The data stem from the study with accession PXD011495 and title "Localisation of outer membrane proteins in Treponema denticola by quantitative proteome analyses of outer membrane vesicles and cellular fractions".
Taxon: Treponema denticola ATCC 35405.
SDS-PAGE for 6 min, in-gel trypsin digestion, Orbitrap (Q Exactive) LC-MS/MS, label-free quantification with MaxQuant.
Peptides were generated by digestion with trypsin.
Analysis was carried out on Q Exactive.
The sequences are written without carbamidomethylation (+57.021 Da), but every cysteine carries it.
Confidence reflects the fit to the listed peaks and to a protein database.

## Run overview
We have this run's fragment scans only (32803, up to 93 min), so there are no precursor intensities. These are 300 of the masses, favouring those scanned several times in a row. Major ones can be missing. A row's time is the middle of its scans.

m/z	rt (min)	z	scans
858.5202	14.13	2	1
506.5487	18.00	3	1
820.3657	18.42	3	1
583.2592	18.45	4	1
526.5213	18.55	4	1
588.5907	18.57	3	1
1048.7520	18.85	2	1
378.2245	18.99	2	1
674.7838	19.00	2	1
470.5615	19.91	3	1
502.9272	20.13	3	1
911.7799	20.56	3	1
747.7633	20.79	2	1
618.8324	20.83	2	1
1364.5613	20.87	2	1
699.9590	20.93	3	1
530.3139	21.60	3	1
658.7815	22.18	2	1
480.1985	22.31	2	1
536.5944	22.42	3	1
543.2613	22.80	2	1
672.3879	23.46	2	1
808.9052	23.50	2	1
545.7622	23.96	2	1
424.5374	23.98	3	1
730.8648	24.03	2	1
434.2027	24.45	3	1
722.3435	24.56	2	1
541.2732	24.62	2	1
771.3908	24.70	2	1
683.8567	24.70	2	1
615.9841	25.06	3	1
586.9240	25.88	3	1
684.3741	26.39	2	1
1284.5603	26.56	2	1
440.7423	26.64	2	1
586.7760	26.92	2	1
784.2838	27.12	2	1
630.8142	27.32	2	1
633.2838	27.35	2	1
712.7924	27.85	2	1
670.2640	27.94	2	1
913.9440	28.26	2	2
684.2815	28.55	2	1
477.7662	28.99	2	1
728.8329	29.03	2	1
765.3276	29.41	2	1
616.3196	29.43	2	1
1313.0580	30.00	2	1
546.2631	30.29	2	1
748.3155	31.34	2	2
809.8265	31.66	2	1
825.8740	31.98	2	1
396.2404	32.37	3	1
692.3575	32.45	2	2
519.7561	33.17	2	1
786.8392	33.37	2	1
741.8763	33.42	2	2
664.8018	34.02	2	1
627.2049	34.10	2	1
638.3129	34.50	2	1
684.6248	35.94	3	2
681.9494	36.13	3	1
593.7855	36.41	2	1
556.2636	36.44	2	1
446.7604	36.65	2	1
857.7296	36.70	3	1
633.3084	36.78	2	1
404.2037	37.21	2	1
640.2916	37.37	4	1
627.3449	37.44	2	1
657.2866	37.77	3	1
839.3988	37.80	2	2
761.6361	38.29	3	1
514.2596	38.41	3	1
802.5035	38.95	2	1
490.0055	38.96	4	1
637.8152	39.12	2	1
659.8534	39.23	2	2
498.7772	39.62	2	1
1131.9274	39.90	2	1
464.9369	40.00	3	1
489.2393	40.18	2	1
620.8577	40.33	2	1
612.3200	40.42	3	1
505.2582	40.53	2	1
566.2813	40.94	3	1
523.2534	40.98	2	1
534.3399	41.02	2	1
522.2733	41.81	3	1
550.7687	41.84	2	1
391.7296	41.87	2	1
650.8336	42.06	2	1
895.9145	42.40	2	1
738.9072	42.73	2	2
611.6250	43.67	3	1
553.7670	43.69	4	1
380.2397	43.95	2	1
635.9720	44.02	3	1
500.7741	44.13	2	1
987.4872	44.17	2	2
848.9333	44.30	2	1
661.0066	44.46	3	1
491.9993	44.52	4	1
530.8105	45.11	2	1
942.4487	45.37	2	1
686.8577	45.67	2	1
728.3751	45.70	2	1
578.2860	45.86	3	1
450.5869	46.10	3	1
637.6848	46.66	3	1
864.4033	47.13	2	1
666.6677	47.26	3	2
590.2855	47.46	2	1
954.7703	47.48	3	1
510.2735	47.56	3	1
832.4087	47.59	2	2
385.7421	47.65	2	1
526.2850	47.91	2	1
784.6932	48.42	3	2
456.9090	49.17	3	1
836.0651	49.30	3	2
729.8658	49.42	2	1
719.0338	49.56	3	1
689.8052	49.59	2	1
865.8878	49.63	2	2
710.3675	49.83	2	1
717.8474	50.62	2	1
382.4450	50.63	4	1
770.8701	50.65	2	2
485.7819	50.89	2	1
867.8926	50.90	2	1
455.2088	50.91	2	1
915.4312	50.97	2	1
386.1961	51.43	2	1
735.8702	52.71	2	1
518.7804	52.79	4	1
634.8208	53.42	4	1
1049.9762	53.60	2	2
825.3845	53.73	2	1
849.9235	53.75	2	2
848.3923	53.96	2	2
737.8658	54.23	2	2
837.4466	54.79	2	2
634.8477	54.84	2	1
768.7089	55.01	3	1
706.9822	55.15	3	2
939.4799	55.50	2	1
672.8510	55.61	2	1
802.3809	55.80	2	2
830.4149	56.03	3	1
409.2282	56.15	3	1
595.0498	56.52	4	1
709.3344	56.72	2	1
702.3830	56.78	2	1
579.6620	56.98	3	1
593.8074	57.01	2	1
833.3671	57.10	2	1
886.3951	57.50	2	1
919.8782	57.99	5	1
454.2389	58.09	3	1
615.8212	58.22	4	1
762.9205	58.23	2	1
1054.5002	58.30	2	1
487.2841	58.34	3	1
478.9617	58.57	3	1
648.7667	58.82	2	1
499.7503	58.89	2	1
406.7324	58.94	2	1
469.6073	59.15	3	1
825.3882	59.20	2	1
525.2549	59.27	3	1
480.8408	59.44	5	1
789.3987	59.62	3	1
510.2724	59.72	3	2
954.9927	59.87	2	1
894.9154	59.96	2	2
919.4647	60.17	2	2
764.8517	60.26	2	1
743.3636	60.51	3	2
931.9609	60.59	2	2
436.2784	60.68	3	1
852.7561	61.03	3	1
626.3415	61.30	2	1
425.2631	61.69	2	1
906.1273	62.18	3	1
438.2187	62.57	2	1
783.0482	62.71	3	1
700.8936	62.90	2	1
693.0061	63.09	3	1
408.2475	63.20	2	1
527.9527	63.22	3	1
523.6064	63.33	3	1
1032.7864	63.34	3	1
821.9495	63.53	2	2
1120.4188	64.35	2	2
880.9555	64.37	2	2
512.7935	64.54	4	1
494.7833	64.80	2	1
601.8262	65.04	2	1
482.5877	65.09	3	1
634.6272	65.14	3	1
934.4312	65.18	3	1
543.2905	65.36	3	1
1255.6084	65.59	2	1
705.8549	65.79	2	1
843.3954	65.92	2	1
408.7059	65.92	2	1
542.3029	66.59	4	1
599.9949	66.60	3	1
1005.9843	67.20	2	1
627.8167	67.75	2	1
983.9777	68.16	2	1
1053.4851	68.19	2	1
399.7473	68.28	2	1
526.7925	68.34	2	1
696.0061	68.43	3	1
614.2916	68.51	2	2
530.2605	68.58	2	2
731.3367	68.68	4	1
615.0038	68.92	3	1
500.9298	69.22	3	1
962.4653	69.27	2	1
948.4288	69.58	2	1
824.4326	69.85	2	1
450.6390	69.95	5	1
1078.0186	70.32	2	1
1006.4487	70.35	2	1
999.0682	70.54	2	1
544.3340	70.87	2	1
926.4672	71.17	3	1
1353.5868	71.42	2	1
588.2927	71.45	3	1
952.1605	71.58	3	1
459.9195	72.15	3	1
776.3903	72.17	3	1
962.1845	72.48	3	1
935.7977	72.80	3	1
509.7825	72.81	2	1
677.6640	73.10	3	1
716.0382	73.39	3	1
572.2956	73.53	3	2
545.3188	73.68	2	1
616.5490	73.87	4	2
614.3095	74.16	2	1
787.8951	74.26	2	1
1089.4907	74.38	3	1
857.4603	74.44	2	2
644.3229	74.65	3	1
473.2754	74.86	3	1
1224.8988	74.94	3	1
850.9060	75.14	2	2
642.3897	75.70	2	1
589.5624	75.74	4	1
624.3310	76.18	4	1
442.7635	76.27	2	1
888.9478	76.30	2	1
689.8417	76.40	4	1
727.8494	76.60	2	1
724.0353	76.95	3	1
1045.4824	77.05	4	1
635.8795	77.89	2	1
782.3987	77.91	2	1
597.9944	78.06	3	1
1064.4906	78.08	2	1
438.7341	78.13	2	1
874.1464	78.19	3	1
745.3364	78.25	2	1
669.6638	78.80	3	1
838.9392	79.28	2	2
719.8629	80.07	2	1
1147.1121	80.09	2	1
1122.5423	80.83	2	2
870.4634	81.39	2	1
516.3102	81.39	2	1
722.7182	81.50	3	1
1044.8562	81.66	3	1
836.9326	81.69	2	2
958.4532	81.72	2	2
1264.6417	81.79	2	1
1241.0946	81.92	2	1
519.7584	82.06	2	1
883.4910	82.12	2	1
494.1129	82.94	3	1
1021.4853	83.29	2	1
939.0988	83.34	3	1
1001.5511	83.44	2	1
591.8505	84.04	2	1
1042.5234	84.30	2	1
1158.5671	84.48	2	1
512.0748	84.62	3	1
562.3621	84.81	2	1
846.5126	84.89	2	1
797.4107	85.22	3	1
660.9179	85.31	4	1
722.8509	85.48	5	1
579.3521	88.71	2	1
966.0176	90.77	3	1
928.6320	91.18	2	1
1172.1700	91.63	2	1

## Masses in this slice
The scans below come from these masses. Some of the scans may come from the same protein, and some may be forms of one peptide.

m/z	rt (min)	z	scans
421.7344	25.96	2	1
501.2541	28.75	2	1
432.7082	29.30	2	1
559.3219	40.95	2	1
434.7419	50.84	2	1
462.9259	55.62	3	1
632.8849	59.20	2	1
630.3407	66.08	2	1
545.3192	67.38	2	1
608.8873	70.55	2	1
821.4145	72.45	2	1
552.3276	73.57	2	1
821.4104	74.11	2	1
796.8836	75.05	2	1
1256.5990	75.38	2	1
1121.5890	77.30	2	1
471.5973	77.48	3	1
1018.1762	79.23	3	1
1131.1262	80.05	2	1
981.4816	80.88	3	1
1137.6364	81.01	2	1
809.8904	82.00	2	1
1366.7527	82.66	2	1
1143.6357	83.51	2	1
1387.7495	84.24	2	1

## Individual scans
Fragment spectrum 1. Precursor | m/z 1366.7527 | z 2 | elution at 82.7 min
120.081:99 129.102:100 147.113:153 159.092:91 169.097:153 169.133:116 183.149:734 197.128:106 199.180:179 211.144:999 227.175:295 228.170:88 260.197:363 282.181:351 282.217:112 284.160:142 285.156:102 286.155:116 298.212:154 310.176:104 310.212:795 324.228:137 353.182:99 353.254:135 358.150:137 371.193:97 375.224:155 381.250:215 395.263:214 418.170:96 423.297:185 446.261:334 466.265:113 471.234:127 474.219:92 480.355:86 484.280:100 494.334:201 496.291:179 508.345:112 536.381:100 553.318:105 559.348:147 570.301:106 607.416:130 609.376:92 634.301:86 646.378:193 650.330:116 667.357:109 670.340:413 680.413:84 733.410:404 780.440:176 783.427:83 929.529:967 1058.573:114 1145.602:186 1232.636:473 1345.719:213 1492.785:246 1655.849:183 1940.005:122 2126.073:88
Fragment assignments:
- 147.113: y1
- 260.197: y2
- 375.224: y3
- 446.261: y4
- 559.348: y5
- 646.378: y6
- 733.410: y7
- 929.529: y9
- 1058.573: y10
- 1145.602: y11
- 1232.636: y12
- 1345.719: y13
- 1492.785: y14
- 1655.849: y15
- 1940.005: y18
- 2126.073: y19
- 227.175: b2
- 298.212: b3
- 395.263: b4
- 508.345: b5
- 607.416: b6
- 129.102: y1-18
- 199.180: a2
- 480.355: a5
- 169.097: AP internal
- 169.133: PV-28 internal
- 183.149: PI-28 internal
- 197.128: PV internal
- 211.144: PI internal
- 282.181: LAP internal
- 284.160: PVS internal
- 285.156: GNL internal
- 286.155: VW internal
- 310.212: PIV internal
- 358.150: WGN internal
- 371.193: PVSS internal
- 381.250: APIV internal
- 471.234: WGNL internal
- 484.280: PVSSI internal
- 496.291: PIVW internal
- 667.357: PIVWGN internal
- 120.081: F immonium
- 159.092: W immonium
Matches:
1. LLAPIVWGNLYFISSEPVSSIADLK [99%]

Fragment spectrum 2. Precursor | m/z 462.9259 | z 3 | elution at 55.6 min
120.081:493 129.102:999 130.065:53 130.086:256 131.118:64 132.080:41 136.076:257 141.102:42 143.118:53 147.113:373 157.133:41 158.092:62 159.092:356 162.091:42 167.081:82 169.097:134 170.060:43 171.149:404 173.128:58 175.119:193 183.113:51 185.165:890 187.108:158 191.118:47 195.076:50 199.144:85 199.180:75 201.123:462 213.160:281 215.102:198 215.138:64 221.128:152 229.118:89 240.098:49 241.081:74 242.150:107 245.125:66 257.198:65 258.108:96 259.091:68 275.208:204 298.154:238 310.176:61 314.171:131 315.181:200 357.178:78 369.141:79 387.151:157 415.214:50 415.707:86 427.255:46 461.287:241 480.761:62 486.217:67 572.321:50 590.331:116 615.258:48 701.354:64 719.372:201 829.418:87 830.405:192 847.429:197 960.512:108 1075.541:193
Fragment assignments:
- 147.113: y1
- 275.208: y2
- 461.287: y3
- 590.331: y4
- 719.372: y5
- 847.429: y6
- 960.512: y7
- 480.761: y7^2
- 1075.541: y8
- 213.160: b2
- 427.255: b4
- 129.102: y1-18
- 130.086: y1-17
- 257.198: y2-18
- 572.321: y4-18
- 829.418: y6-18
- 830.405: y6-17
- 415.214: y6-18^2
- 415.707: y6-17^2
- 185.165: a2
- 171.149: VV-28 internal
- 187.108: VD-28 internal
- 199.144: VV internal
- 201.123: DI-28 internal
- 215.102: VD internal
- 229.118: DI internal
- 240.098: QE-18 internal
- 241.081: EE-18 internal
- 242.150: IQ internal
- 258.108: QE internal
- 259.091: EE internal
- 314.171: VVD internal
- 315.181: WK internal
- 357.178: DIQ internal
- 369.141: QEE-18 internal
- 387.151: QEE internal
- 486.217: DIQE internal
- 159.092: W immonium
Matches:
1. IVVDIQEEWKK [99%]

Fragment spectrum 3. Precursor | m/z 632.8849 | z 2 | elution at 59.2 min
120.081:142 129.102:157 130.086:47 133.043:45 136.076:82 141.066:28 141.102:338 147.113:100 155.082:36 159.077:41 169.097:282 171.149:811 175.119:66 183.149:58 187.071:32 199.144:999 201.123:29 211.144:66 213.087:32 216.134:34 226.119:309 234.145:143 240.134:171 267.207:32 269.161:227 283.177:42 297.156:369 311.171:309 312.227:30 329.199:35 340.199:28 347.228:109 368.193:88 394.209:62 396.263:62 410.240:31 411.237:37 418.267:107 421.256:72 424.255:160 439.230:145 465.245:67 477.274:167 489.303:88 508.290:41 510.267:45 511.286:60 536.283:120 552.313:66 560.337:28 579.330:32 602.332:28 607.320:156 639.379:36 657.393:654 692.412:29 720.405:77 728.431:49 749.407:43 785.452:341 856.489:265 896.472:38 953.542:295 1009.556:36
Fragment assignments:
- 147.113: y1
- 234.145: y2
- 347.228: y3
- 418.267: y4
- 489.303: y5
- 560.337: y6
- 657.393: y7
- 329.199: y7^2
- 728.431: y8
- 785.452: y9
- 856.489: y10
- 953.542: y11
- 477.274: y11^2
- 199.144: b2
- 312.227: b3
- 129.102: y1-18
- 130.086: y1-17
- 216.134: y2-18
- 639.379: y7-18
- 171.149: a2
- 141.102: PA-28 internal
- 169.097: PA internal
- 183.149: LP-28 internal
- 201.123: LS internal
- 211.144: LP internal
- 226.119: PAG internal
- 240.134: APA internal
- 297.156: PAGA internal
- 311.171: APAA internal
- 394.209: PAGAP internal
- 424.255: PAAAL internal
- 465.245: PAGAPA internal
- 511.286: PAAALS internal
Matches:
1. VVLPAGAPAAALSK [99%]

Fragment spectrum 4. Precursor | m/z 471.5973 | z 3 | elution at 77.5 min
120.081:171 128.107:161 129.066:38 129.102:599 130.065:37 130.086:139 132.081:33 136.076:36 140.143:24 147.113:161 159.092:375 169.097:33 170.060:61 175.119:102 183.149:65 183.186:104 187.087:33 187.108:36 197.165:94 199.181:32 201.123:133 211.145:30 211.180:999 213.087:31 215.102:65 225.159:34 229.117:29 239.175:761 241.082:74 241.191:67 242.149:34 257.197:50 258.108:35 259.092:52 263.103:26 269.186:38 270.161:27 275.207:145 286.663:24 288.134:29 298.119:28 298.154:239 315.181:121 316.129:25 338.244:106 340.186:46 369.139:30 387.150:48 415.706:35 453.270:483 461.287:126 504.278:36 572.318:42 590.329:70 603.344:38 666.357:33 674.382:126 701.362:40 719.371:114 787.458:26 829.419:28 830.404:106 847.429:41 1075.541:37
Relative to scan 2, this peptide measures about 26.01 Da heavier. The peaks in common include scan 2's y1, y2, y3, y4, y5, y6 and y8. Moved by the same mass: that scan's b2 to 239.175, b4 to 453.270.
Fragment assignments:
- 147.113: y1
- 275.207: y2
- 461.287: y3
- 590.329: y4
- 719.371: y5
- 847.429: y6
- 1075.541: y8
- 239.175: b2
- 338.244: b3
- 453.270: b4
- 129.102: y1-18
- 130.086: y1-17
- 257.197: y2-18
- 572.318: y4-18
- 286.663: y4-18^2
- 701.362: y5-18
- 829.419: y6-18
- 830.404: y6-17
- 415.706: y6-17^2
- 211.180: a2
- 187.108: VD-28 internal
- 201.123: DI-28 internal
- 215.102: VD internal
- 229.117: DI internal
- 241.082: EE-18 internal
- 242.149: IQ internal
- 258.108: QE internal
- 259.092: EE internal
- 288.134: EW-28 internal
- 298.119: EW-18 internal
- 315.181: WK internal
- 316.129: EW internal
- 369.139: QEE-18 internal
- 387.150: QEE internal
- 159.092: W immonium
Matches:
1. [+26.0157]-IVVDIQEEWKK [90%]

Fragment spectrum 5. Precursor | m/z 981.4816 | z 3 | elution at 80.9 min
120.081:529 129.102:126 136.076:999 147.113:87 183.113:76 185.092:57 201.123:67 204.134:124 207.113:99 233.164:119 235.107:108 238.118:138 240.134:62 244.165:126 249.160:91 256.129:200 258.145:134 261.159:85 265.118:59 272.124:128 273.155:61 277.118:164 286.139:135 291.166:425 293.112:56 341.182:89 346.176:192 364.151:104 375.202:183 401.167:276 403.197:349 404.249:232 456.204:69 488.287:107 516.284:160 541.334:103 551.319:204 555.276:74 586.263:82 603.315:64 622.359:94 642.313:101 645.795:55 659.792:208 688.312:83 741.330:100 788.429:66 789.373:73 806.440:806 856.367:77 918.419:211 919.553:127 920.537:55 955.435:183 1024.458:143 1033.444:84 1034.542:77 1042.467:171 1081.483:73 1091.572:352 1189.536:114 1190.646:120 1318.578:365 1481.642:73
Fragment assignments:
- 147.113: y1
- 204.134: y2
- 291.166: y3
- 404.249: y4
- 551.319: y5
- 622.359: y6
- 806.440: y8
- 1034.542: y10
- 1091.572: y11
- 1190.646: y12
- 286.139: b3
- 401.167: b4
- 856.367: b8
- 955.435: b9
- 1042.467: b10
- 1189.536: b11
- 1318.578: b12
- 659.792: b12^2
- 1481.642: b13
- 129.102: y1-18
- 273.155: y3-18
- 788.429: y8-18
- 1024.458: b10-18
- 586.263: b11-18^2
- 258.145: a3
- 183.113: LS-18 internal
- 185.092: PS internal
- 201.123: LS internal
- 207.113: SF-28 internal
- 233.164: FI-28 internal
- 235.107: SF internal
- 238.118: PSA-18 internal
- 256.129: PSA internal
- 261.159: FI internal
- 265.118: EY-28 internal
- 272.124: VGD internal
- 277.118: FE internal
- 293.112: EY internal
- 341.182: PDK internal
- 364.151: SFE internal
- 403.197: PSAF internal
- 516.284: PSAFI internal
- 555.276: PDKDV internal
- 603.315: PSAFIS internal
- 642.313: PDKDVS internal
- 120.081: F immonium
- 136.076: Y immonium
Matches:
1. N[+0.9840]GIDPDKDVSFEYLSAVGDIPSAFISGK [98%]

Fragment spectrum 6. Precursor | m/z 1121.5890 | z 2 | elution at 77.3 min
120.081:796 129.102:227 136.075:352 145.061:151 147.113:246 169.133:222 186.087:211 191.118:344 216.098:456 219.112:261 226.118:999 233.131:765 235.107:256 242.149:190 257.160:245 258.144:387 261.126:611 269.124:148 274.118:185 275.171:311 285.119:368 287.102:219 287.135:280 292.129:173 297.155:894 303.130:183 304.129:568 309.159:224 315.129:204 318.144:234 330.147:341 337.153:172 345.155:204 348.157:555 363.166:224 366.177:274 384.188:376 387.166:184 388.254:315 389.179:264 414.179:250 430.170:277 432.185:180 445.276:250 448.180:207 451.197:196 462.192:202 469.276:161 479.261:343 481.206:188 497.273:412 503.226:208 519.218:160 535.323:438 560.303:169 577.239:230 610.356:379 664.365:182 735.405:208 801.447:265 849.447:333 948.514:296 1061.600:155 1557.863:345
Fragment assignments:
- 147.113: y1
- 275.171: y2
- 388.254: y3
- 535.323: y4
- 664.365: y5
- 735.405: y6
- 849.447: y7
- 948.514: y8
- 1061.600: y9
- 1557.863: y14
- 219.112: b2
- 363.166: b4
- 129.102: y1-18
- 257.160: y2-18
- 258.144: y2-17
- 345.155: b4-18
- 503.226: b6-18
- 191.118: a2
- 216.098: SGA internal
- 269.124: QAS-18 internal
- 274.118: FSG-18 internal
- 287.135: QAS internal
- 292.129: FSG internal
- 297.155: PQA internal
- 303.130: SGAS internal
- 315.129: NAE internal
- 330.147: SYP-18 internal
- 348.157: SYP internal
- 384.188: PQAS internal
- 389.179: YPQ internal
- 497.273: PQASL internal
- 610.356: PQASLI internal
- 120.081: F immonium
- 136.075: Y immonium
Matches:
1. AFSGASYPQASLIVNAEFLQK as its M+1 isotope [90%]

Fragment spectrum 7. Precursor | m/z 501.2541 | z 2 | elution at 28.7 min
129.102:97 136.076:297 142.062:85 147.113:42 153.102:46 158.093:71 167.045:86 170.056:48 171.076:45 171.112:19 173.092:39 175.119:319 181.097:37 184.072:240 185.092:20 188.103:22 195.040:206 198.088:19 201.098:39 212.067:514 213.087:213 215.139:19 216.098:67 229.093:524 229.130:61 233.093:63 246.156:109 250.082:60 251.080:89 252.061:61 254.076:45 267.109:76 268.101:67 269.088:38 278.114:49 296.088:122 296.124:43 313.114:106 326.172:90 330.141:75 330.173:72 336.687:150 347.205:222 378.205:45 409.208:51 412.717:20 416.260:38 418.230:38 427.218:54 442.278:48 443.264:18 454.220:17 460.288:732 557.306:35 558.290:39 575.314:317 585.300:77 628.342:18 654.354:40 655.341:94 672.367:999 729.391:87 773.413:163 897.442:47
Fragment assignments:
- 175.119: y1
- 246.156: y2
- 347.205: y3
- 460.288: y4
- 575.314: y5
- 672.367: y6
- 336.687: y6^2
- 773.413: y7
- 229.093: b2
- 330.141: b3
- 158.093: y1-17
- 229.130: y2-17
- 330.173: y3-17
- 442.278: y4-18
- 443.264: y4-17
- 557.306: y5-18
- 558.290: y5-17
- 654.354: y6-18
- 655.341: y6-17
- 378.205: y7-18^2
- 212.067: b2-17
- 313.114: b3-17
- 201.098: a2
- 173.092: TA internal
- 185.092: PD-28 internal
- 188.103: NT-28 internal
- 198.088: NT-18 internal
- 213.087: PD internal
- 215.139: LT internal
- 216.098: NT internal
- 326.172: PDL internal
- 427.218: TPDL internal
Matches:
1. NNTPDLTAR [99%]

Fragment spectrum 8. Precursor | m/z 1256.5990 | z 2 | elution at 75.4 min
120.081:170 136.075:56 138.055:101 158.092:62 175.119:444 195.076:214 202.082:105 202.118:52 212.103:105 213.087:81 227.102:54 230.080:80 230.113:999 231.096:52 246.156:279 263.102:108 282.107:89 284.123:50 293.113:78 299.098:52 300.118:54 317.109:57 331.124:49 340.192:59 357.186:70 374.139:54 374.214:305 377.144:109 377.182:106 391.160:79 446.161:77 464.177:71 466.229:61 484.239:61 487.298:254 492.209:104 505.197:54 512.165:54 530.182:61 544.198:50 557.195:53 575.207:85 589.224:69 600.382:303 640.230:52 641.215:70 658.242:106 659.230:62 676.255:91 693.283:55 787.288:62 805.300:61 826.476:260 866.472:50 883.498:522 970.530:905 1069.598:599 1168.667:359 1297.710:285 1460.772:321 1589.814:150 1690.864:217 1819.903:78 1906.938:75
Fragment assignments:
- 175.119: y1
- 246.156: y2
- 374.214: y3
- 487.298: y4
- 600.382: y5
- 826.476: y7
- 883.498: y8
- 970.530: y9
- 1069.598: y10
- 1168.667: y11
- 1297.710: y12
- 1460.772: y13
- 1589.814: y14
- 1690.864: y15
- 1819.903: y16
- 1906.938: y17
- 230.113: b2
- 377.182: b3
- 492.209: b4
- 693.283: b6
- 158.092: y1-17
- 357.186: y3-17
- 866.472: y8-17
- 212.103: b2-18
- 213.087: b2-17
- 589.224: b5-17
- 676.255: b6-17
- 805.300: b7-17
- 202.118: a2
- 202.082: NS internal
- 227.102: PE internal
- 231.096: ET internal
- 263.102: FD internal
- 284.123: GPE internal
- 293.113: EY internal
- 299.098: DNS-18 internal
- 317.109: DNS internal
- 331.124: NSE internal
- 377.144: FDN internal
- 391.160: QFD internal
- 464.177: FDNS internal
- 120.081: F immonium
- 136.075: Y immonium
Matches:
1. TQFDNSETEYEVVSGPELLQAR [99%]

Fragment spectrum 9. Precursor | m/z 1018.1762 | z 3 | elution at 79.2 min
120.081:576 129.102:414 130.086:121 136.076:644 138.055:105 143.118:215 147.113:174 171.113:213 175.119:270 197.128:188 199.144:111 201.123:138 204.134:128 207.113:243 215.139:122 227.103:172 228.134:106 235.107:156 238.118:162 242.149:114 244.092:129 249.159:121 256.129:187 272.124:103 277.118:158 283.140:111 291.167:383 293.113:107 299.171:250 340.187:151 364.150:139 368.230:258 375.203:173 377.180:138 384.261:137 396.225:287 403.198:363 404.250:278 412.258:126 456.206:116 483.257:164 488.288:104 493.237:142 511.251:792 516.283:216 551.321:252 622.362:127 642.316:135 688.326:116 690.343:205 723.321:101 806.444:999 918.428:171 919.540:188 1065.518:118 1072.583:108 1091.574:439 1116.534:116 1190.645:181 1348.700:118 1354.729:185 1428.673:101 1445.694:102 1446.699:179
Against scan 5, the neutral mass is about 110.08 Da heavier. The peaks in common include scan 5's y2, y3, y4, y5, y6, y8, y11 and y12. Shifted by that mass: scan 5's b3 to 396.225 (b4 here), b4 to 511.251 (b5 here), b9 to 1065.518 (b10 here), b12 to 1428.673 (b13 here).
Fragment assignments:
- 147.113: y1
- 204.134: y2
- 291.167: y3
- 404.250: y4
- 551.321: y5
- 622.362: y6
- 806.444: y8
- 1091.574: y11
- 1190.645: y12
- 1348.700: y14
- 283.140: b3
- 396.225: b4
- 511.251: b5
- 256.129: b5^2
- 723.321: b7
- 1065.518: b10
- 1428.673: b13
- 129.102: y1-18
- 130.086: y1-17
- 493.237: b5-18
- 368.230: a4
- 483.257: a5
- 143.118: GI-28 internal
- 171.113: GI internal
- 201.123: LS internal
- 207.113: SF-28 internal
- 228.134: AVG internal
- 235.107: SF internal
- 272.124: VGD internal
- 277.118: FE internal
- 293.113: EY internal
- 364.150: SFE internal
- 403.198: PSAF internal
- 456.206: DPDK internal
- 516.283: PSAFI internal
- 120.081: F immonium
- 136.076: Y immonium
Matches:
1. KN[-17.0265]GIDPDKDVSFEYLSAVGDIPSAFISGK [65%]

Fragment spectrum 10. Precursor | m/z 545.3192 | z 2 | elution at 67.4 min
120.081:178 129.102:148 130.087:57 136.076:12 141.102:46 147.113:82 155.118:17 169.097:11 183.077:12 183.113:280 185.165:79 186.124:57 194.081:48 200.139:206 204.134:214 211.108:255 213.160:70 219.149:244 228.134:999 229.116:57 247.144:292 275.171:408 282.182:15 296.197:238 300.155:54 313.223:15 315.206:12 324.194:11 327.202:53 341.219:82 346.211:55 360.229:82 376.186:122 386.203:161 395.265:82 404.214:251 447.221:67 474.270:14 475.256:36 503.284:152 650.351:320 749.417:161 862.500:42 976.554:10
Fragment assignments:
- 147.113: y1
- 204.134: y2
- 275.171: y3
- 404.214: y4
- 503.284: y5
- 650.351: y6
- 749.417: y7
- 862.500: y8
- 976.554: y9
- 228.134: b2
- 341.219: b3
- 129.102: y1-18
- 130.087: y1-17
- 186.124: y2-18
- 386.203: y4-18
- 211.108: b2-17
- 324.194: b3-17
- 200.139: a2
- 313.223: a3
- 185.165: IV-28 internal
- 213.160: IV internal
- 219.149: VF-28 internal
- 229.116: VE internal
- 247.144: VF internal
- 300.155: VEA internal
- 327.202: NIV internal
- 346.211: VFV internal
- 360.229: IVF internal
- 376.186: FVE internal
- 447.221: FVEA internal
- 474.270: NIVF internal
- 475.256: VFVE internal
- 120.081: F immonium
Matches:
1. LNIVFVEAGK [99%]

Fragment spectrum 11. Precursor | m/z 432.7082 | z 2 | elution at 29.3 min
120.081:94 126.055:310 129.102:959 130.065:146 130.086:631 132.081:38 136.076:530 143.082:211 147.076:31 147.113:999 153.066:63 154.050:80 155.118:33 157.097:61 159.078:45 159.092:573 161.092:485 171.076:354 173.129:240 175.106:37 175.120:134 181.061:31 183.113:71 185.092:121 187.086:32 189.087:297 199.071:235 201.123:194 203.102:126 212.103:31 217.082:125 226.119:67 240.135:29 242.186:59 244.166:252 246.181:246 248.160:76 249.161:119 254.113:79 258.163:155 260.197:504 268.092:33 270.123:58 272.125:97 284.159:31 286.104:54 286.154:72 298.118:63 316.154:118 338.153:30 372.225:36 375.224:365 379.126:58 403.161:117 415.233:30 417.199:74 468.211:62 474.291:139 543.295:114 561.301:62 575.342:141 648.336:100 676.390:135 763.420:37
Fragment assignments:
- 147.113: y1
- 246.181: y2
- 561.301: y4
- 648.336: y5
- 217.082: b2
- 129.102: y1-18
- 130.086: y1-17
- 415.233: y3-17
- 543.295: y4-18
- 199.071: b2-18
- 286.104: b3-18
- 189.087: a2
- 403.161: SEW internal
- 159.092: W immonium
Matches:
1. ESSEWVK [65%]
Probably mixed in: TSTTVDLK (2+), giving y2 260.197, y3 375.224, y4 474.291, y5 575.342, y6 676.390, y7 763.420

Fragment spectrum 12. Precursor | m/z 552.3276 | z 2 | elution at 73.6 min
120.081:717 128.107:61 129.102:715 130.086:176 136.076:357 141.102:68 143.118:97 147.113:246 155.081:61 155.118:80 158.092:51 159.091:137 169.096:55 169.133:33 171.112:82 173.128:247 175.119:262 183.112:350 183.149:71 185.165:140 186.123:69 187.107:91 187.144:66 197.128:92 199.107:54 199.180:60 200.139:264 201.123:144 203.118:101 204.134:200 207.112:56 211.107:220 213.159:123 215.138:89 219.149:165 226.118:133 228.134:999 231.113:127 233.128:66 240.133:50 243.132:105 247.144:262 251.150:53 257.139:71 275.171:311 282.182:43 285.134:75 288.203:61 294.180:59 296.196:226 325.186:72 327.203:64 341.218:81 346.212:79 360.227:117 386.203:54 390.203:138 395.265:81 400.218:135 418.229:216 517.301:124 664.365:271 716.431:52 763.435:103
Compared with scan 10, the neutral mass is about 14.02 Da heavier. The peaks in common include that scan's b2, b3, y1, y2 and y3. Shifted by that mass: that scan's y4 to 418.229, y5 to 517.301, y6 to 664.365, y7 to 763.435.
Fragment assignments:
- 147.113: y1
- 204.134: y2
- 275.171: y3
- 418.229: y4
- 517.301: y5
- 664.365: y6
- 763.435: y7
- 228.134: b2
- 341.218: b3
- 129.102: y1-18
- 130.086: y1-17
- 186.123: y2-18
- 187.107: y2-17
- 400.218: y4-18
- 211.107: b2-17
- 200.139: a2
- 185.165: IV-28 internal
- 213.159: IV internal
- 215.138: VE[+14.0157]-28 internal
- 219.149: VF-28 internal
- 243.132: VE[+14.0157] internal
- 247.144: VF internal
- 327.203: NIV internal
- 346.212: VFV internal
- 360.227: IVF internal
- 390.203: FVE[+14.0157] internal
- 120.081: F immonium
Matches:
1. LNIVFVE[+14.0157]AGK [90%]

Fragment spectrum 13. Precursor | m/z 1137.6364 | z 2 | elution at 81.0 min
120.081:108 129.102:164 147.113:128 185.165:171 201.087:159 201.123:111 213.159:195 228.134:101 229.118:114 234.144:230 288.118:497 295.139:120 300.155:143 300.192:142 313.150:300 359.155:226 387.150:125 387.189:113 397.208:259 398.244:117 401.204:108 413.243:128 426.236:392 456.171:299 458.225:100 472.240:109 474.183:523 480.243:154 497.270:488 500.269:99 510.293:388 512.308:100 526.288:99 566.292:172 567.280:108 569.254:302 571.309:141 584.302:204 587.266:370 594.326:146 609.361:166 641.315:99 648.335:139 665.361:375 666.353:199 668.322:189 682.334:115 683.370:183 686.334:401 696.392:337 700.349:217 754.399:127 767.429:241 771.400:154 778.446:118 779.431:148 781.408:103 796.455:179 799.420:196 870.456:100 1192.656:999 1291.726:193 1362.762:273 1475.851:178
Fragment assignments:
- 147.113: y1
- 234.144: y2
- 397.208: y3
- 510.293: y4
- 609.361: y5
- 696.392: y6
- 767.429: y7
- 1192.656: y11
- 1291.726: y12
- 1362.762: y13
- 1475.851: y14
- 213.159: b2
- 300.192: b3
- 500.269: b5
- 571.309: b6
- 686.334: b7
- 799.420: b8
- 129.102: y1-18
- 668.322: b7-18
- 781.408: b8-18
- 185.165: a2
- 288.118: SGE[+14.0157] internal
- 295.139: PTN-18 internal
- 300.155: ADI internal
- 313.150: PTN internal
- 359.155: SGE[+14.0157]A internal
- 387.150: GE[+14.0157]AD internal
- 401.204: LSGE[+14.0157] internal
- 413.243: ADII internal
- 426.236: PTNL internal
- 497.270: PTNLA internal
- 584.302: PTNLAS internal
Matches:
1. VLSGE[+14.0157]ADIIAVPTNLASVLYSK [85%]

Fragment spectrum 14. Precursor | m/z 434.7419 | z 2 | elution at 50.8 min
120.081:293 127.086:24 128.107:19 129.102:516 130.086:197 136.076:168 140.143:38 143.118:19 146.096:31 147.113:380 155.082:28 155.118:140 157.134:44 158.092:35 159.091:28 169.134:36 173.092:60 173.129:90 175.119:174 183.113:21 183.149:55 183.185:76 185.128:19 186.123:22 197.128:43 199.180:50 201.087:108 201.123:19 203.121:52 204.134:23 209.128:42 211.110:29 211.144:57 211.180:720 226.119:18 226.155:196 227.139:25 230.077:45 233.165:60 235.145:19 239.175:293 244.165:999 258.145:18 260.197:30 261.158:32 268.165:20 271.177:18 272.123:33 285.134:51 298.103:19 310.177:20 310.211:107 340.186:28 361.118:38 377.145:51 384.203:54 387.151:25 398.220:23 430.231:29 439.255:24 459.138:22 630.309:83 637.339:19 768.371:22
Fragment assignments:
- 147.113: y1
- 244.165: y2
- 430.231: y4
- 630.309: y6
- 239.175: b2
- 310.211: b3
- 439.255: b4
- 129.102: y1-18
- 130.086: y1-17
- 226.155: y2-18
- 227.139: y2-17
- 211.180: a2
- 157.134: LA-28 internal
- 173.092: AE-28 internal
- 185.128: LA internal
- 201.087: AE internal
- 272.123: AEA internal
- 387.151: AEAD internal
Matches:
1. [+26.0157]-VLAEADPK [90%]

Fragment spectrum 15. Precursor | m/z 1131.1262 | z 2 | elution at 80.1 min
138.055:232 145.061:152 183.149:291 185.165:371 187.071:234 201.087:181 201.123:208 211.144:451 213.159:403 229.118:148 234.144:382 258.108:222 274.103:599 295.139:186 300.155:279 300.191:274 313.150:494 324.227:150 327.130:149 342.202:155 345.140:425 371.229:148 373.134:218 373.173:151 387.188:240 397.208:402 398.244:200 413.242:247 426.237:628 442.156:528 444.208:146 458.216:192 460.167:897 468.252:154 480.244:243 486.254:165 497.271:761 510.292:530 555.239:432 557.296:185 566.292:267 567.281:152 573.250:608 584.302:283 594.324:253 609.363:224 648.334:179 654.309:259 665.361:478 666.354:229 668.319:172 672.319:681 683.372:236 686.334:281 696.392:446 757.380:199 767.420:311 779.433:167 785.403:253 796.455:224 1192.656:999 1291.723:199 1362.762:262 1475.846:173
Fragment assignments:
- 234.144: y2
- 397.208: y3
- 510.292: y4
- 609.363: y5
- 696.392: y6
- 1192.656: y11
- 1291.723: y12
- 1362.762: y13
- 1475.846: y14
- 213.159: b2
- 300.191: b3
- 486.254: b5
- 557.296: b6
- 672.319: b7
- 785.403: b8
- 654.309: b7-18
- 185.165: a2
- 258.108: GEA internal
- 274.103: SGE internal
- 295.139: PTN-18 internal
- 300.155: ADI internal
- 313.150: PTN internal
- 342.202: DII internal
- 345.140: SGEA internal
- 371.229: LASV internal
- 373.134: GEAD internal
- 387.188: LSGE internal
- 413.242: ADII internal
- 426.237: PTNL internal
- 497.271: PTNLA internal
- 584.302: PTNLAS internal
Matches:
1. VLSGEADIIAVPTNLASVLYSK as its M+1 isotope [99%]

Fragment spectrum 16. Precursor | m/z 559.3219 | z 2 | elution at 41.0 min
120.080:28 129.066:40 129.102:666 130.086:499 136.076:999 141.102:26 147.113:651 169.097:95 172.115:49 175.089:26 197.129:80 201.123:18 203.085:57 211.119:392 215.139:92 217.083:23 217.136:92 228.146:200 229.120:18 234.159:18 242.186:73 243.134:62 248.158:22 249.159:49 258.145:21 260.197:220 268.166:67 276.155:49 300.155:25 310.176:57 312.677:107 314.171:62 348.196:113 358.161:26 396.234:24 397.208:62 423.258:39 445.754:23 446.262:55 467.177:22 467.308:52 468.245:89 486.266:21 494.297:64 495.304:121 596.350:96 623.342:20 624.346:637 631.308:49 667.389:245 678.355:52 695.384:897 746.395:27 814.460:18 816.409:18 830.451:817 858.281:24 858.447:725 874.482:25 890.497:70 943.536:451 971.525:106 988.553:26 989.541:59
Fragment assignments:
- 147.113: y1
- 260.197: y2
- 423.258: y3
- 494.297: y4
- 623.342: y5
- 890.497: y8
- 445.754: y8^2
- 228.146: b2
- 396.234: b4
- 495.304: b5
- 248.158: b5^2
- 624.346: b6
- 312.677: b6^2
- 695.384: b7
- 348.196: b7^2
- 858.447: b8
- 971.525: b9
- 486.266: b9^2
- 129.102: y1-18
- 130.086: y1-17
- 242.186: y2-18
- 211.119: b2-17
- 678.355: b7-17
- 467.308: a5
- 596.350: a6
- 667.389: a7
- 830.451: a8
- 943.536: a9
- 141.102: PA-28 internal
- 169.097: PA internal
- 201.123: VE-28 internal
- 229.120: VE internal
- 268.166: PAV internal
- 300.155: AVE internal
- 397.208: PAVE internal
- 468.245: PAVEA internal
- 631.308: PAVEAY internal
- 136.076: Y immonium
Matches:
1. ARPAVEAYLK [99%]

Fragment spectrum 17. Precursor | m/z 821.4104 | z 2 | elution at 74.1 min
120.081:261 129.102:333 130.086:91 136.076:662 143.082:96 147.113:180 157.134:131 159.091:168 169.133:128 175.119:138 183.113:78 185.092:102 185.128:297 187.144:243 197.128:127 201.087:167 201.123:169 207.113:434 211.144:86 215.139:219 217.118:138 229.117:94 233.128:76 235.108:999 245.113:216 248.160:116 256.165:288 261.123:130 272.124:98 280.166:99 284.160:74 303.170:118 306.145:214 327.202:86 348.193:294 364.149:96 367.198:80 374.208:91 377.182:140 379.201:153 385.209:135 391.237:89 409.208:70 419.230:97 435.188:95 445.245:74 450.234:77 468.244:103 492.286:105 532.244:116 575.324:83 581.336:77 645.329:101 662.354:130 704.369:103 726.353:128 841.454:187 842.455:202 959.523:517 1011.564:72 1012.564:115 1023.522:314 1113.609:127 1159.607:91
Fragment assignments:
- 147.113: y1
- 248.160: y2
- 379.201: y3
- 492.286: y4
- 726.353: y6
- 1023.522: y9
- 704.369: y13^2
- 235.108: b2
- 348.193: b3
- 419.230: b4
- 129.102: y1-18
- 130.086: y1-17
- 575.324: y5-64
- 662.354: y6-64
- 959.523: y9-64
- 1159.607: y11-64
- 207.113: a2
- 391.237: a4
- 256.165: ALA internal
- 272.124: AAE internal
- 327.202: ALAA internal
- 385.209: LAAE internal
- 435.188: SLSM[+15.9949] internal
- 532.244: PSLSM[+15.9949] internal
- 645.329: PSLSM[+15.9949]I internal
- 136.076: Y immonium
Matches:
1. YALAAEPSLSM[+15.9949]IMTK [90%]

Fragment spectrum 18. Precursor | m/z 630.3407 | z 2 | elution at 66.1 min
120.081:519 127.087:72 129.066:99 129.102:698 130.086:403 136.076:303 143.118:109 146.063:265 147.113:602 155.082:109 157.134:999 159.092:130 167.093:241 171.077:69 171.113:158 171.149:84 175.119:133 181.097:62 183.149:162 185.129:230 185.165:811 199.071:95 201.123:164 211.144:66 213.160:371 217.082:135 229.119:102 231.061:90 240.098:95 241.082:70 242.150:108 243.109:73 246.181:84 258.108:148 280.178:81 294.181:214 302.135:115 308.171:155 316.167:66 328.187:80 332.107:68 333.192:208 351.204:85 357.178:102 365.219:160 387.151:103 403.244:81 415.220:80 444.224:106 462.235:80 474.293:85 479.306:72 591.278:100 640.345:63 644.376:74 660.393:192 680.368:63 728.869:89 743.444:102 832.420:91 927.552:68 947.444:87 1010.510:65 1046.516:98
Fragment assignments:
- 147.113: y1
- 333.192: y2
- 462.235: y3
- 591.278: y4
- 832.420: y6
- 947.444: y7
- 1046.516: y8
- 213.160: b2
- 129.102: y1-18
- 130.086: y1-17
- 316.167: y2-17
- 444.224: y3-18
- 185.165: a2
- 328.187: VDI internal
- 357.178: DIQ internal
- 387.151: QEE internal
- 159.092: W immonium
Matches:
1. IVVDIQEEWK as its M+1 isotope [99%]

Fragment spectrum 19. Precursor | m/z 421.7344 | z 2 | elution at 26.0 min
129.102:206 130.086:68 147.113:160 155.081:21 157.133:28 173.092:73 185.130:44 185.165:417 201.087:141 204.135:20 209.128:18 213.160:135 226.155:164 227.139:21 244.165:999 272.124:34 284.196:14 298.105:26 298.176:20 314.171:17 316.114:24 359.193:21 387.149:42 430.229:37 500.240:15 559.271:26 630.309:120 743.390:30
Relative to scan 14, the neutral mass is about 26.01 Da lighter. Recurring here: scan 14's y1, y2, y4 and y6. Moved by the same mass: scan 14's b2 to 213.160, b3 to 284.196.
Fragment assignments:
- 147.113: y1
- 244.165: y2
- 359.193: y3
- 430.229: y4
- 559.271: y5
- 630.309: y6
- 743.390: y7
- 213.160: b2
- 284.196: b3
- 129.102: y1-18
- 130.086: y1-17
- 226.155: y2-18
- 227.139: y2-17
- 185.165: a2
- 157.133: LA-28 internal
- 173.092: AE-28 internal
- 185.130: LA internal
- 201.087: AE internal
- 272.124: AEA internal
- 298.105: EAD-18 internal
- 314.171: LAE internal
- 316.114: EAD internal
- 387.149: AEAD internal
Matches:
1. VLAEADPK [99%]

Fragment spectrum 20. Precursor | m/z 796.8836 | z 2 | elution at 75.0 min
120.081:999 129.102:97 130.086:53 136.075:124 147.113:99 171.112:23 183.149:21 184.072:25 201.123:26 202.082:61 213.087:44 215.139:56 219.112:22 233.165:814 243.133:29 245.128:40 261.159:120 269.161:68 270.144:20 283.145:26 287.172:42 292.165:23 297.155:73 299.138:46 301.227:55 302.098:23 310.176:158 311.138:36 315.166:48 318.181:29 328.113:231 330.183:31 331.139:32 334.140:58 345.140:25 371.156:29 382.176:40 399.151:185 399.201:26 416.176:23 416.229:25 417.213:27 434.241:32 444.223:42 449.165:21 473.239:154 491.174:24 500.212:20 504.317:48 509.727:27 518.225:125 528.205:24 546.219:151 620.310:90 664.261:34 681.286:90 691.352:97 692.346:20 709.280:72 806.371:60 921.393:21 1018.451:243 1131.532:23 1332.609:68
Fragment assignments:
- 147.113: y1
- 310.176: y2
- 473.239: y3
- 620.310: y4
- 806.371: y6
- 921.393: y7
- 1018.451: y8
- 509.727: y8^2
- 1131.532: y9
- 1332.609: y12
- 261.159: b2
- 318.181: b3
- 129.102: y1-18
- 130.086: y1-17
- 292.165: y2-18
- 444.223: b5-18
- 233.165: a2
- 171.112: IG internal
- 184.072: GGS-18 internal
- 201.123: SL internal
- 202.082: GGS internal
- 213.087: PD internal
- 219.112: AF internal
- 283.145: FY-28 internal
- 302.098: DDA internal
- 311.138: FY internal
- 315.166: IGGS internal
- 328.113: PDD internal
- 334.140: DAF internal
- 382.176: AFY internal
- 399.151: PDDA internal
- 449.165: DDAF internal
- 546.219: PDDAF internal
- 709.280: PDDAFY internal
- 120.081: F immonium
- 136.075: Y immonium
Matches:
1. FIGGSLPDDAFYYK [99%]

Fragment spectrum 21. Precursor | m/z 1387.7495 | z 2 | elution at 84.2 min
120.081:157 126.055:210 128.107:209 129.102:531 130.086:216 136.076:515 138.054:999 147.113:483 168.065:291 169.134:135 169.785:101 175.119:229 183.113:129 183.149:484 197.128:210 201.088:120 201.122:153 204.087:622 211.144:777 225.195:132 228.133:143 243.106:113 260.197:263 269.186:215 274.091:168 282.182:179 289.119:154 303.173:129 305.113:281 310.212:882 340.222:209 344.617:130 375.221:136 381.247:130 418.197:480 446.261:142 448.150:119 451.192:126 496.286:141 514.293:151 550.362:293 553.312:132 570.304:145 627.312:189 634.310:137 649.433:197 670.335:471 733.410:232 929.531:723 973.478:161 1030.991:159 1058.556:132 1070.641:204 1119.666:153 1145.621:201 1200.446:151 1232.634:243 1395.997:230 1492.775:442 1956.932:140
Compared with scan 1, the neutral mass is about 41.99 Da heavier. The peaks in common include that scan's y3, y4, y7, y9, y10, y11, y12 and y14.
Fragment assignments:
- 147.113: y1
- 260.197: y2
- 375.221: y3
- 446.261: y4
- 733.410: y7
- 929.531: y9
- 1058.556: y10
- 1145.621: y11
- 1232.634: y12
- 1492.775: y14
- 269.186: b2
- 340.222: b3
- 550.362: b5
- 649.433: b6
- 1119.666: b10
- 129.102: y1-18
- 130.086: y1-17
- 128.107: a1
- 282.182: LAP internal
- 310.212: PIV internal
- 381.247: APIV internal
- 553.312: PIVWG internal
- 120.081: F immonium
- 136.076: Y immonium
Matches:
1. [+42.0106]-LLAPIVWGNLYFISSEPVSSIADLK [70%]

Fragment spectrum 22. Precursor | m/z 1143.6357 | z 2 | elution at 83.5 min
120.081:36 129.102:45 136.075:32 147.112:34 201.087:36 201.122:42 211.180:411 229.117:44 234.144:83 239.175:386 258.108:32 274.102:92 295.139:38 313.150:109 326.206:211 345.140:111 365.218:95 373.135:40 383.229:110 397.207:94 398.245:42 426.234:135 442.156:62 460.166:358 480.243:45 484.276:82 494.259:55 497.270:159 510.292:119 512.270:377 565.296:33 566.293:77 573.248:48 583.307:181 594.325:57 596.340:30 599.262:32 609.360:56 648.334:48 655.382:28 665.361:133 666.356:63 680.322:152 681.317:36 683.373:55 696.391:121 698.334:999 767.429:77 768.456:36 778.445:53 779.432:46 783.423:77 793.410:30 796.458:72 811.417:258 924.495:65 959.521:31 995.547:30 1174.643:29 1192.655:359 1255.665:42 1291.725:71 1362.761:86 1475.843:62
Relative to scan 13, this peptide measures about 12.00 Da heavier. Recurring here: scan 13's y4, y5, y6, y7, y11, y12, y13 and y14. Moved by the same mass: scan 13's b5 to 512.270, b6 to 583.307, b7 to 698.334, b8 to 811.417.
Fragment assignments:
- 147.112: y1
- 234.144: y2
- 397.207: y3
- 510.292: y4
- 609.360: y5
- 696.391: y6
- 767.429: y7
- 1192.655: y11
- 1291.725: y12
- 1362.761: y13
- 1475.843: y14
- 239.175: b2
- 326.206: b3
- 383.229: b4
- 512.270: b5
- 583.307: b6
- 698.334: b7
- 811.417: b8
- 924.495: b9
- 995.547: b10
- 129.102: y1-18
- 1174.643: y11-18
- 365.218: b4-18
- 494.259: b5-18
- 565.296: b6-18
- 680.322: b7-18
- 793.410: b8-18
- 211.180: a2
- 484.276: a5
- 783.423: a8
- 201.087: EA internal
- 201.122: LS internal
- 229.117: DI internal
- 258.108: GEA internal
- 274.102: SGE internal
- 295.139: PTN-18 internal
- 313.150: PTN internal
- 345.140: SGEA internal
- 373.135: GEAD internal
- 426.234: PTNL internal
- 497.270: PTNLA internal
- 136.075: Y immonium
Matches:
1. [+26.0157]-VLSGEADIIAVPTNLASVLYSK [90%]

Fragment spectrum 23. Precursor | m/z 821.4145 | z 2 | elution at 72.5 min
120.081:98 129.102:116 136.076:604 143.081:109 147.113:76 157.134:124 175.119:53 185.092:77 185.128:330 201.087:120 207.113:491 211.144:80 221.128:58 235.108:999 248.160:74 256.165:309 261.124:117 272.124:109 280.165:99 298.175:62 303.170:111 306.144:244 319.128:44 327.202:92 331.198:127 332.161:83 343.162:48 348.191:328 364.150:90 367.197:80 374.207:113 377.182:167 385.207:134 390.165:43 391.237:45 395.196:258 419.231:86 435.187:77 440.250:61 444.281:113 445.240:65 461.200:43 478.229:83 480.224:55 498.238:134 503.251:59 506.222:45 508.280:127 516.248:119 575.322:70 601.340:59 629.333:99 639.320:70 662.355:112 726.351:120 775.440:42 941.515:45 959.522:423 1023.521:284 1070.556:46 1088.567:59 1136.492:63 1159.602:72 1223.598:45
The same precursor as scan 17, but 2 min earlier. A modification may sit on another residue here, which would move the fragments between the two sites. Shared peaks include that scan's b2, b3, b4, y1, y2, y6 and y9.
Fragment assignments:
- 147.113: y1
- 248.160: y2
- 395.196: y3
- 508.280: y4
- 639.320: y5
- 726.351: y6
- 1023.521: y9
- 1223.598: y11
- 235.108: b2
- 348.191: b3
- 419.231: b4
- 129.102: y1-18
- 331.198: y3-64
- 377.182: y3-18
- 444.281: y4-64
- 575.322: y5-64
- 662.355: y6-64
- 775.440: y7-64
- 959.522: y9-64
- 1088.567: y10-64
- 1159.602: y11-64
- 207.113: a2
- 143.081: AA internal
- 157.134: AL-28 internal
- 185.092: PS internal
- 185.128: AL internal
- 201.087: AE internal
- 256.165: ALA internal
- 272.124: AAE internal
- 280.165: PSL-18 internal
- 298.175: PSL internal
- 327.202: ALAA internal
- 332.161: LSM internal
- 385.207: LAAE internal
- 516.248: PSLSM internal
- 629.333: PSLSMI internal
- 136.076: Y immonium
Matches:
1. YALAAEPSLSMIM[+15.9949]TK [99%]

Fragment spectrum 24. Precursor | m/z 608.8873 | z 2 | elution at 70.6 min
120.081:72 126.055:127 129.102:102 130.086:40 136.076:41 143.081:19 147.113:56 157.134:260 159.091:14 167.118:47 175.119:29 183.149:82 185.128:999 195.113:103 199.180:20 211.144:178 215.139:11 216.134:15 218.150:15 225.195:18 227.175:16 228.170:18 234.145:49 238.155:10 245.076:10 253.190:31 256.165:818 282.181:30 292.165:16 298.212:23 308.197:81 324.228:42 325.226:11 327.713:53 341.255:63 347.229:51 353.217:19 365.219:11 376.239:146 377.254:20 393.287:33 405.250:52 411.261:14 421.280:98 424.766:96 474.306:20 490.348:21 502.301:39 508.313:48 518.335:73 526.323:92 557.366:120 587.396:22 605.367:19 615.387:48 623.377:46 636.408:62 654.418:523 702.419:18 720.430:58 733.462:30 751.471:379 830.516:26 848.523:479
Fragment assignments:
- 147.113: y1
- 234.145: y2
- 347.229: y3
- 557.366: y5
- 654.418: y6
- 327.713: y6^2
- 751.471: y7
- 376.239: y7^2
- 848.523: y8
- 424.766: y8^2
- 185.128: b2
- 256.165: b3
- 129.102: y1-18
- 130.086: y1-17
- 216.134: y2-18
- 636.408: y6-18
- 733.462: y7-18
- 830.516: y8-18
- 508.313: y10-17^2
- 167.118: b2-18
- 238.155: b3-18
- 157.134: a2
- 228.170: a3
- 143.081: AA internal
- 183.149: LP-28 internal
- 195.113: PP internal
- 199.180: IL-28 internal
- 211.144: LP internal
- 227.175: IL internal
- 282.181: ALP internal
- 292.165: PPP internal
- 308.197: LPP internal
- 324.228: PIL internal
- 353.217: AALP internal
- 405.250: LPPP internal
- 411.261: PILS internal
- 421.280: PPIL internal
- 502.301: PPPPI internal
- 518.335: PPPIL internal
- 605.367: PPPILS internal
- 615.387: PPPPIL internal
Matches:
1. IAALPPPPILSK [99%]

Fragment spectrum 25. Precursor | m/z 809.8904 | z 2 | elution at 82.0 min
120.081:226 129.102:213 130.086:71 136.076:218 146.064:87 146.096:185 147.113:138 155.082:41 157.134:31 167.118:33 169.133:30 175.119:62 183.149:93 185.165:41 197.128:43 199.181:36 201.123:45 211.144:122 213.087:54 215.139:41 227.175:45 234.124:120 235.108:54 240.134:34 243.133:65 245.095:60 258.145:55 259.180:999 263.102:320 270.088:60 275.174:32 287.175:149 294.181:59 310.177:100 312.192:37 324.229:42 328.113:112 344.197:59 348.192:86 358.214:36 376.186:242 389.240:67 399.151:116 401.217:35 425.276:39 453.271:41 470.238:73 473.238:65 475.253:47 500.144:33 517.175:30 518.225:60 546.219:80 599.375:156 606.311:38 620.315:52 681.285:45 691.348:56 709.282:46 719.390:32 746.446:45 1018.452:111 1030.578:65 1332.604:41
Relative to scan 20, this peptide measures about 26.01 Da heavier. The peaks in common include that scan's y1, y2, y3, y4, y8 and y12. Shifted by that mass: scan 20's b2 to 287.175, b3 to 344.197.
Fragment assignments:
- 147.113: y1
- 310.177: y2
- 473.238: y3
- 620.315: y4
- 691.348: y5
- 1018.452: y8
- 1332.604: y12
- 287.175: b2
- 344.197: b3
- 401.217: b4
- 129.102: y1-18
- 130.086: y1-17
- 470.238: b5-18
- 146.096: a1
- 259.180: a2
- 183.149: LP-28 internal
- 201.123: SL internal
- 211.144: LP internal
- 213.087: PD internal
- 240.134: GSL-18 internal
- 258.145: GSL internal
- 328.113: PDD internal
- 399.151: PDDA internal
- 546.219: PDDAF internal
- 709.282: PDDAFY internal
- 120.081: F immonium
- 136.076: Y immonium
Matches:
1. [+26.0157]-FIGGSLPDDAFYYK [85%]

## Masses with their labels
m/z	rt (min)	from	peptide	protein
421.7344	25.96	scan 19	VLAEADPK	SsuA/THI5-like domain-containing protein (Q73R79)
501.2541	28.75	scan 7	NNTPDLTAR	SsuA/THI5-like domain-containing protein (Q73R79)
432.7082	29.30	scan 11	ESSEWVK (uncertain)	SsuA/THI5-like domain-containing protein (Q73R79), if the peptide is right
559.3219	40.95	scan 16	ARPAVEAYLK	SsuA/THI5-like domain-containing protein (Q73R79)
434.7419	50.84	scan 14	[+26.0157]-VLAEADPK	SsuA/THI5-like domain-containing protein (Q73R79)
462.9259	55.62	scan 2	IVVDIQEEWKK	SsuA/THI5-like domain-containing protein (Q73R79)
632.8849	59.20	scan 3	VVLPAGAPAAALSK	SsuA/THI5-like domain-containing protein (Q73R79)
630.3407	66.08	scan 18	IVVDIQEEWK as its M+1 isotope	SsuA/THI5-like domain-containing protein (Q73R79)
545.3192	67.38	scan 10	LNIVFVEAGK	SsuA/THI5-like domain-containing protein (Q73R79)
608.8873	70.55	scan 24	IAALPPPPILSK	SsuA/THI5-like domain-containing protein (Q73R79)
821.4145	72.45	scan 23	YALAAEPSLSMIM[+15.9949]TK	SsuA/THI5-like domain-containing protein (Q73R79)
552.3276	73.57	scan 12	LNIVFVE[+14.0157]AGK	SsuA/THI5-like domain-containing protein (Q73R79)
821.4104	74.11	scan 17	YALAAEPSLSM[+15.9949]IMTK	SsuA/THI5-like domain-containing protein (Q73R79)
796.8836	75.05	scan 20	FIGGSLPDDAFYYK	SsuA/THI5-like domain-containing protein (Q73R79)
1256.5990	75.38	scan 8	TQFDNSETEYEVVSGPELLQAR	SsuA/THI5-like domain-containing protein (Q73R79)
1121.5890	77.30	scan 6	AFSGASYPQASLIVNAEFLQK as its M+1 isotope	SsuA/THI5-like domain-containing protein (Q73R79)
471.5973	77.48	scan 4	[+26.0157]-IVVDIQEEWKK	SsuA/THI5-like domain-containing protein (Q73R79)
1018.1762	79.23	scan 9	KN[-17.0265]GIDPDKDVSFEYLSAVGDIPSAFISGK (uncertain)	SsuA/THI5-like domain-containing protein (Q73R79), if the peptide is right
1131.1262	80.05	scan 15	VLSGEADIIAVPTNLASVLYSK as its M+1 isotope	SsuA/THI5-like domain-containing protein (Q73R79)
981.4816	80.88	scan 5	N[+0.9840]GIDPDKDVSFEYLSAVGDIPSAFISGK	SsuA/THI5-like domain-containing protein (Q73R79)
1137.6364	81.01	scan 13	VLSGE[+14.0157]ADIIAVPTNLASVLYSK	SsuA/THI5-like domain-containing protein (Q73R79)
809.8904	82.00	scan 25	[+26.0157]-FIGGSLPDDAFYYK	SsuA/THI5-like domain-containing protein (Q73R79)
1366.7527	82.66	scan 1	LLAPIVWGNLYFISSEPVSSIADLK	SsuA/THI5-like domain-containing protein (Q73R79)
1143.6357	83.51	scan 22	[+26.0157]-VLSGEADIIAVPTNLASVLYSK	SsuA/THI5-like domain-containing protein (Q73R79)
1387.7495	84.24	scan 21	[+42.0106]-LLAPIVWGNLYFISSEPVSSIADLK (uncertain)	SsuA/THI5-like domain-containing protein (Q73R79), if the peptide is right

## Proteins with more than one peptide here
- Scans 1, 2, 3, 4, 5, 6, 7, 8, 10, 12, 13, 14, 15, 16, 17, 18, 19, 20, 22, 23, 24 and 25: 15 peptides of SsuA/THI5-like domain-containing protein (TDE_0212, Q73R79). These scans cover residues 36-49, 55-98, 104-128, 138-146, 152-179, 182-196, 202-233, 266-277 and 282-323 of its 325 residues. Scans 9, 11 and 21 may belong here too.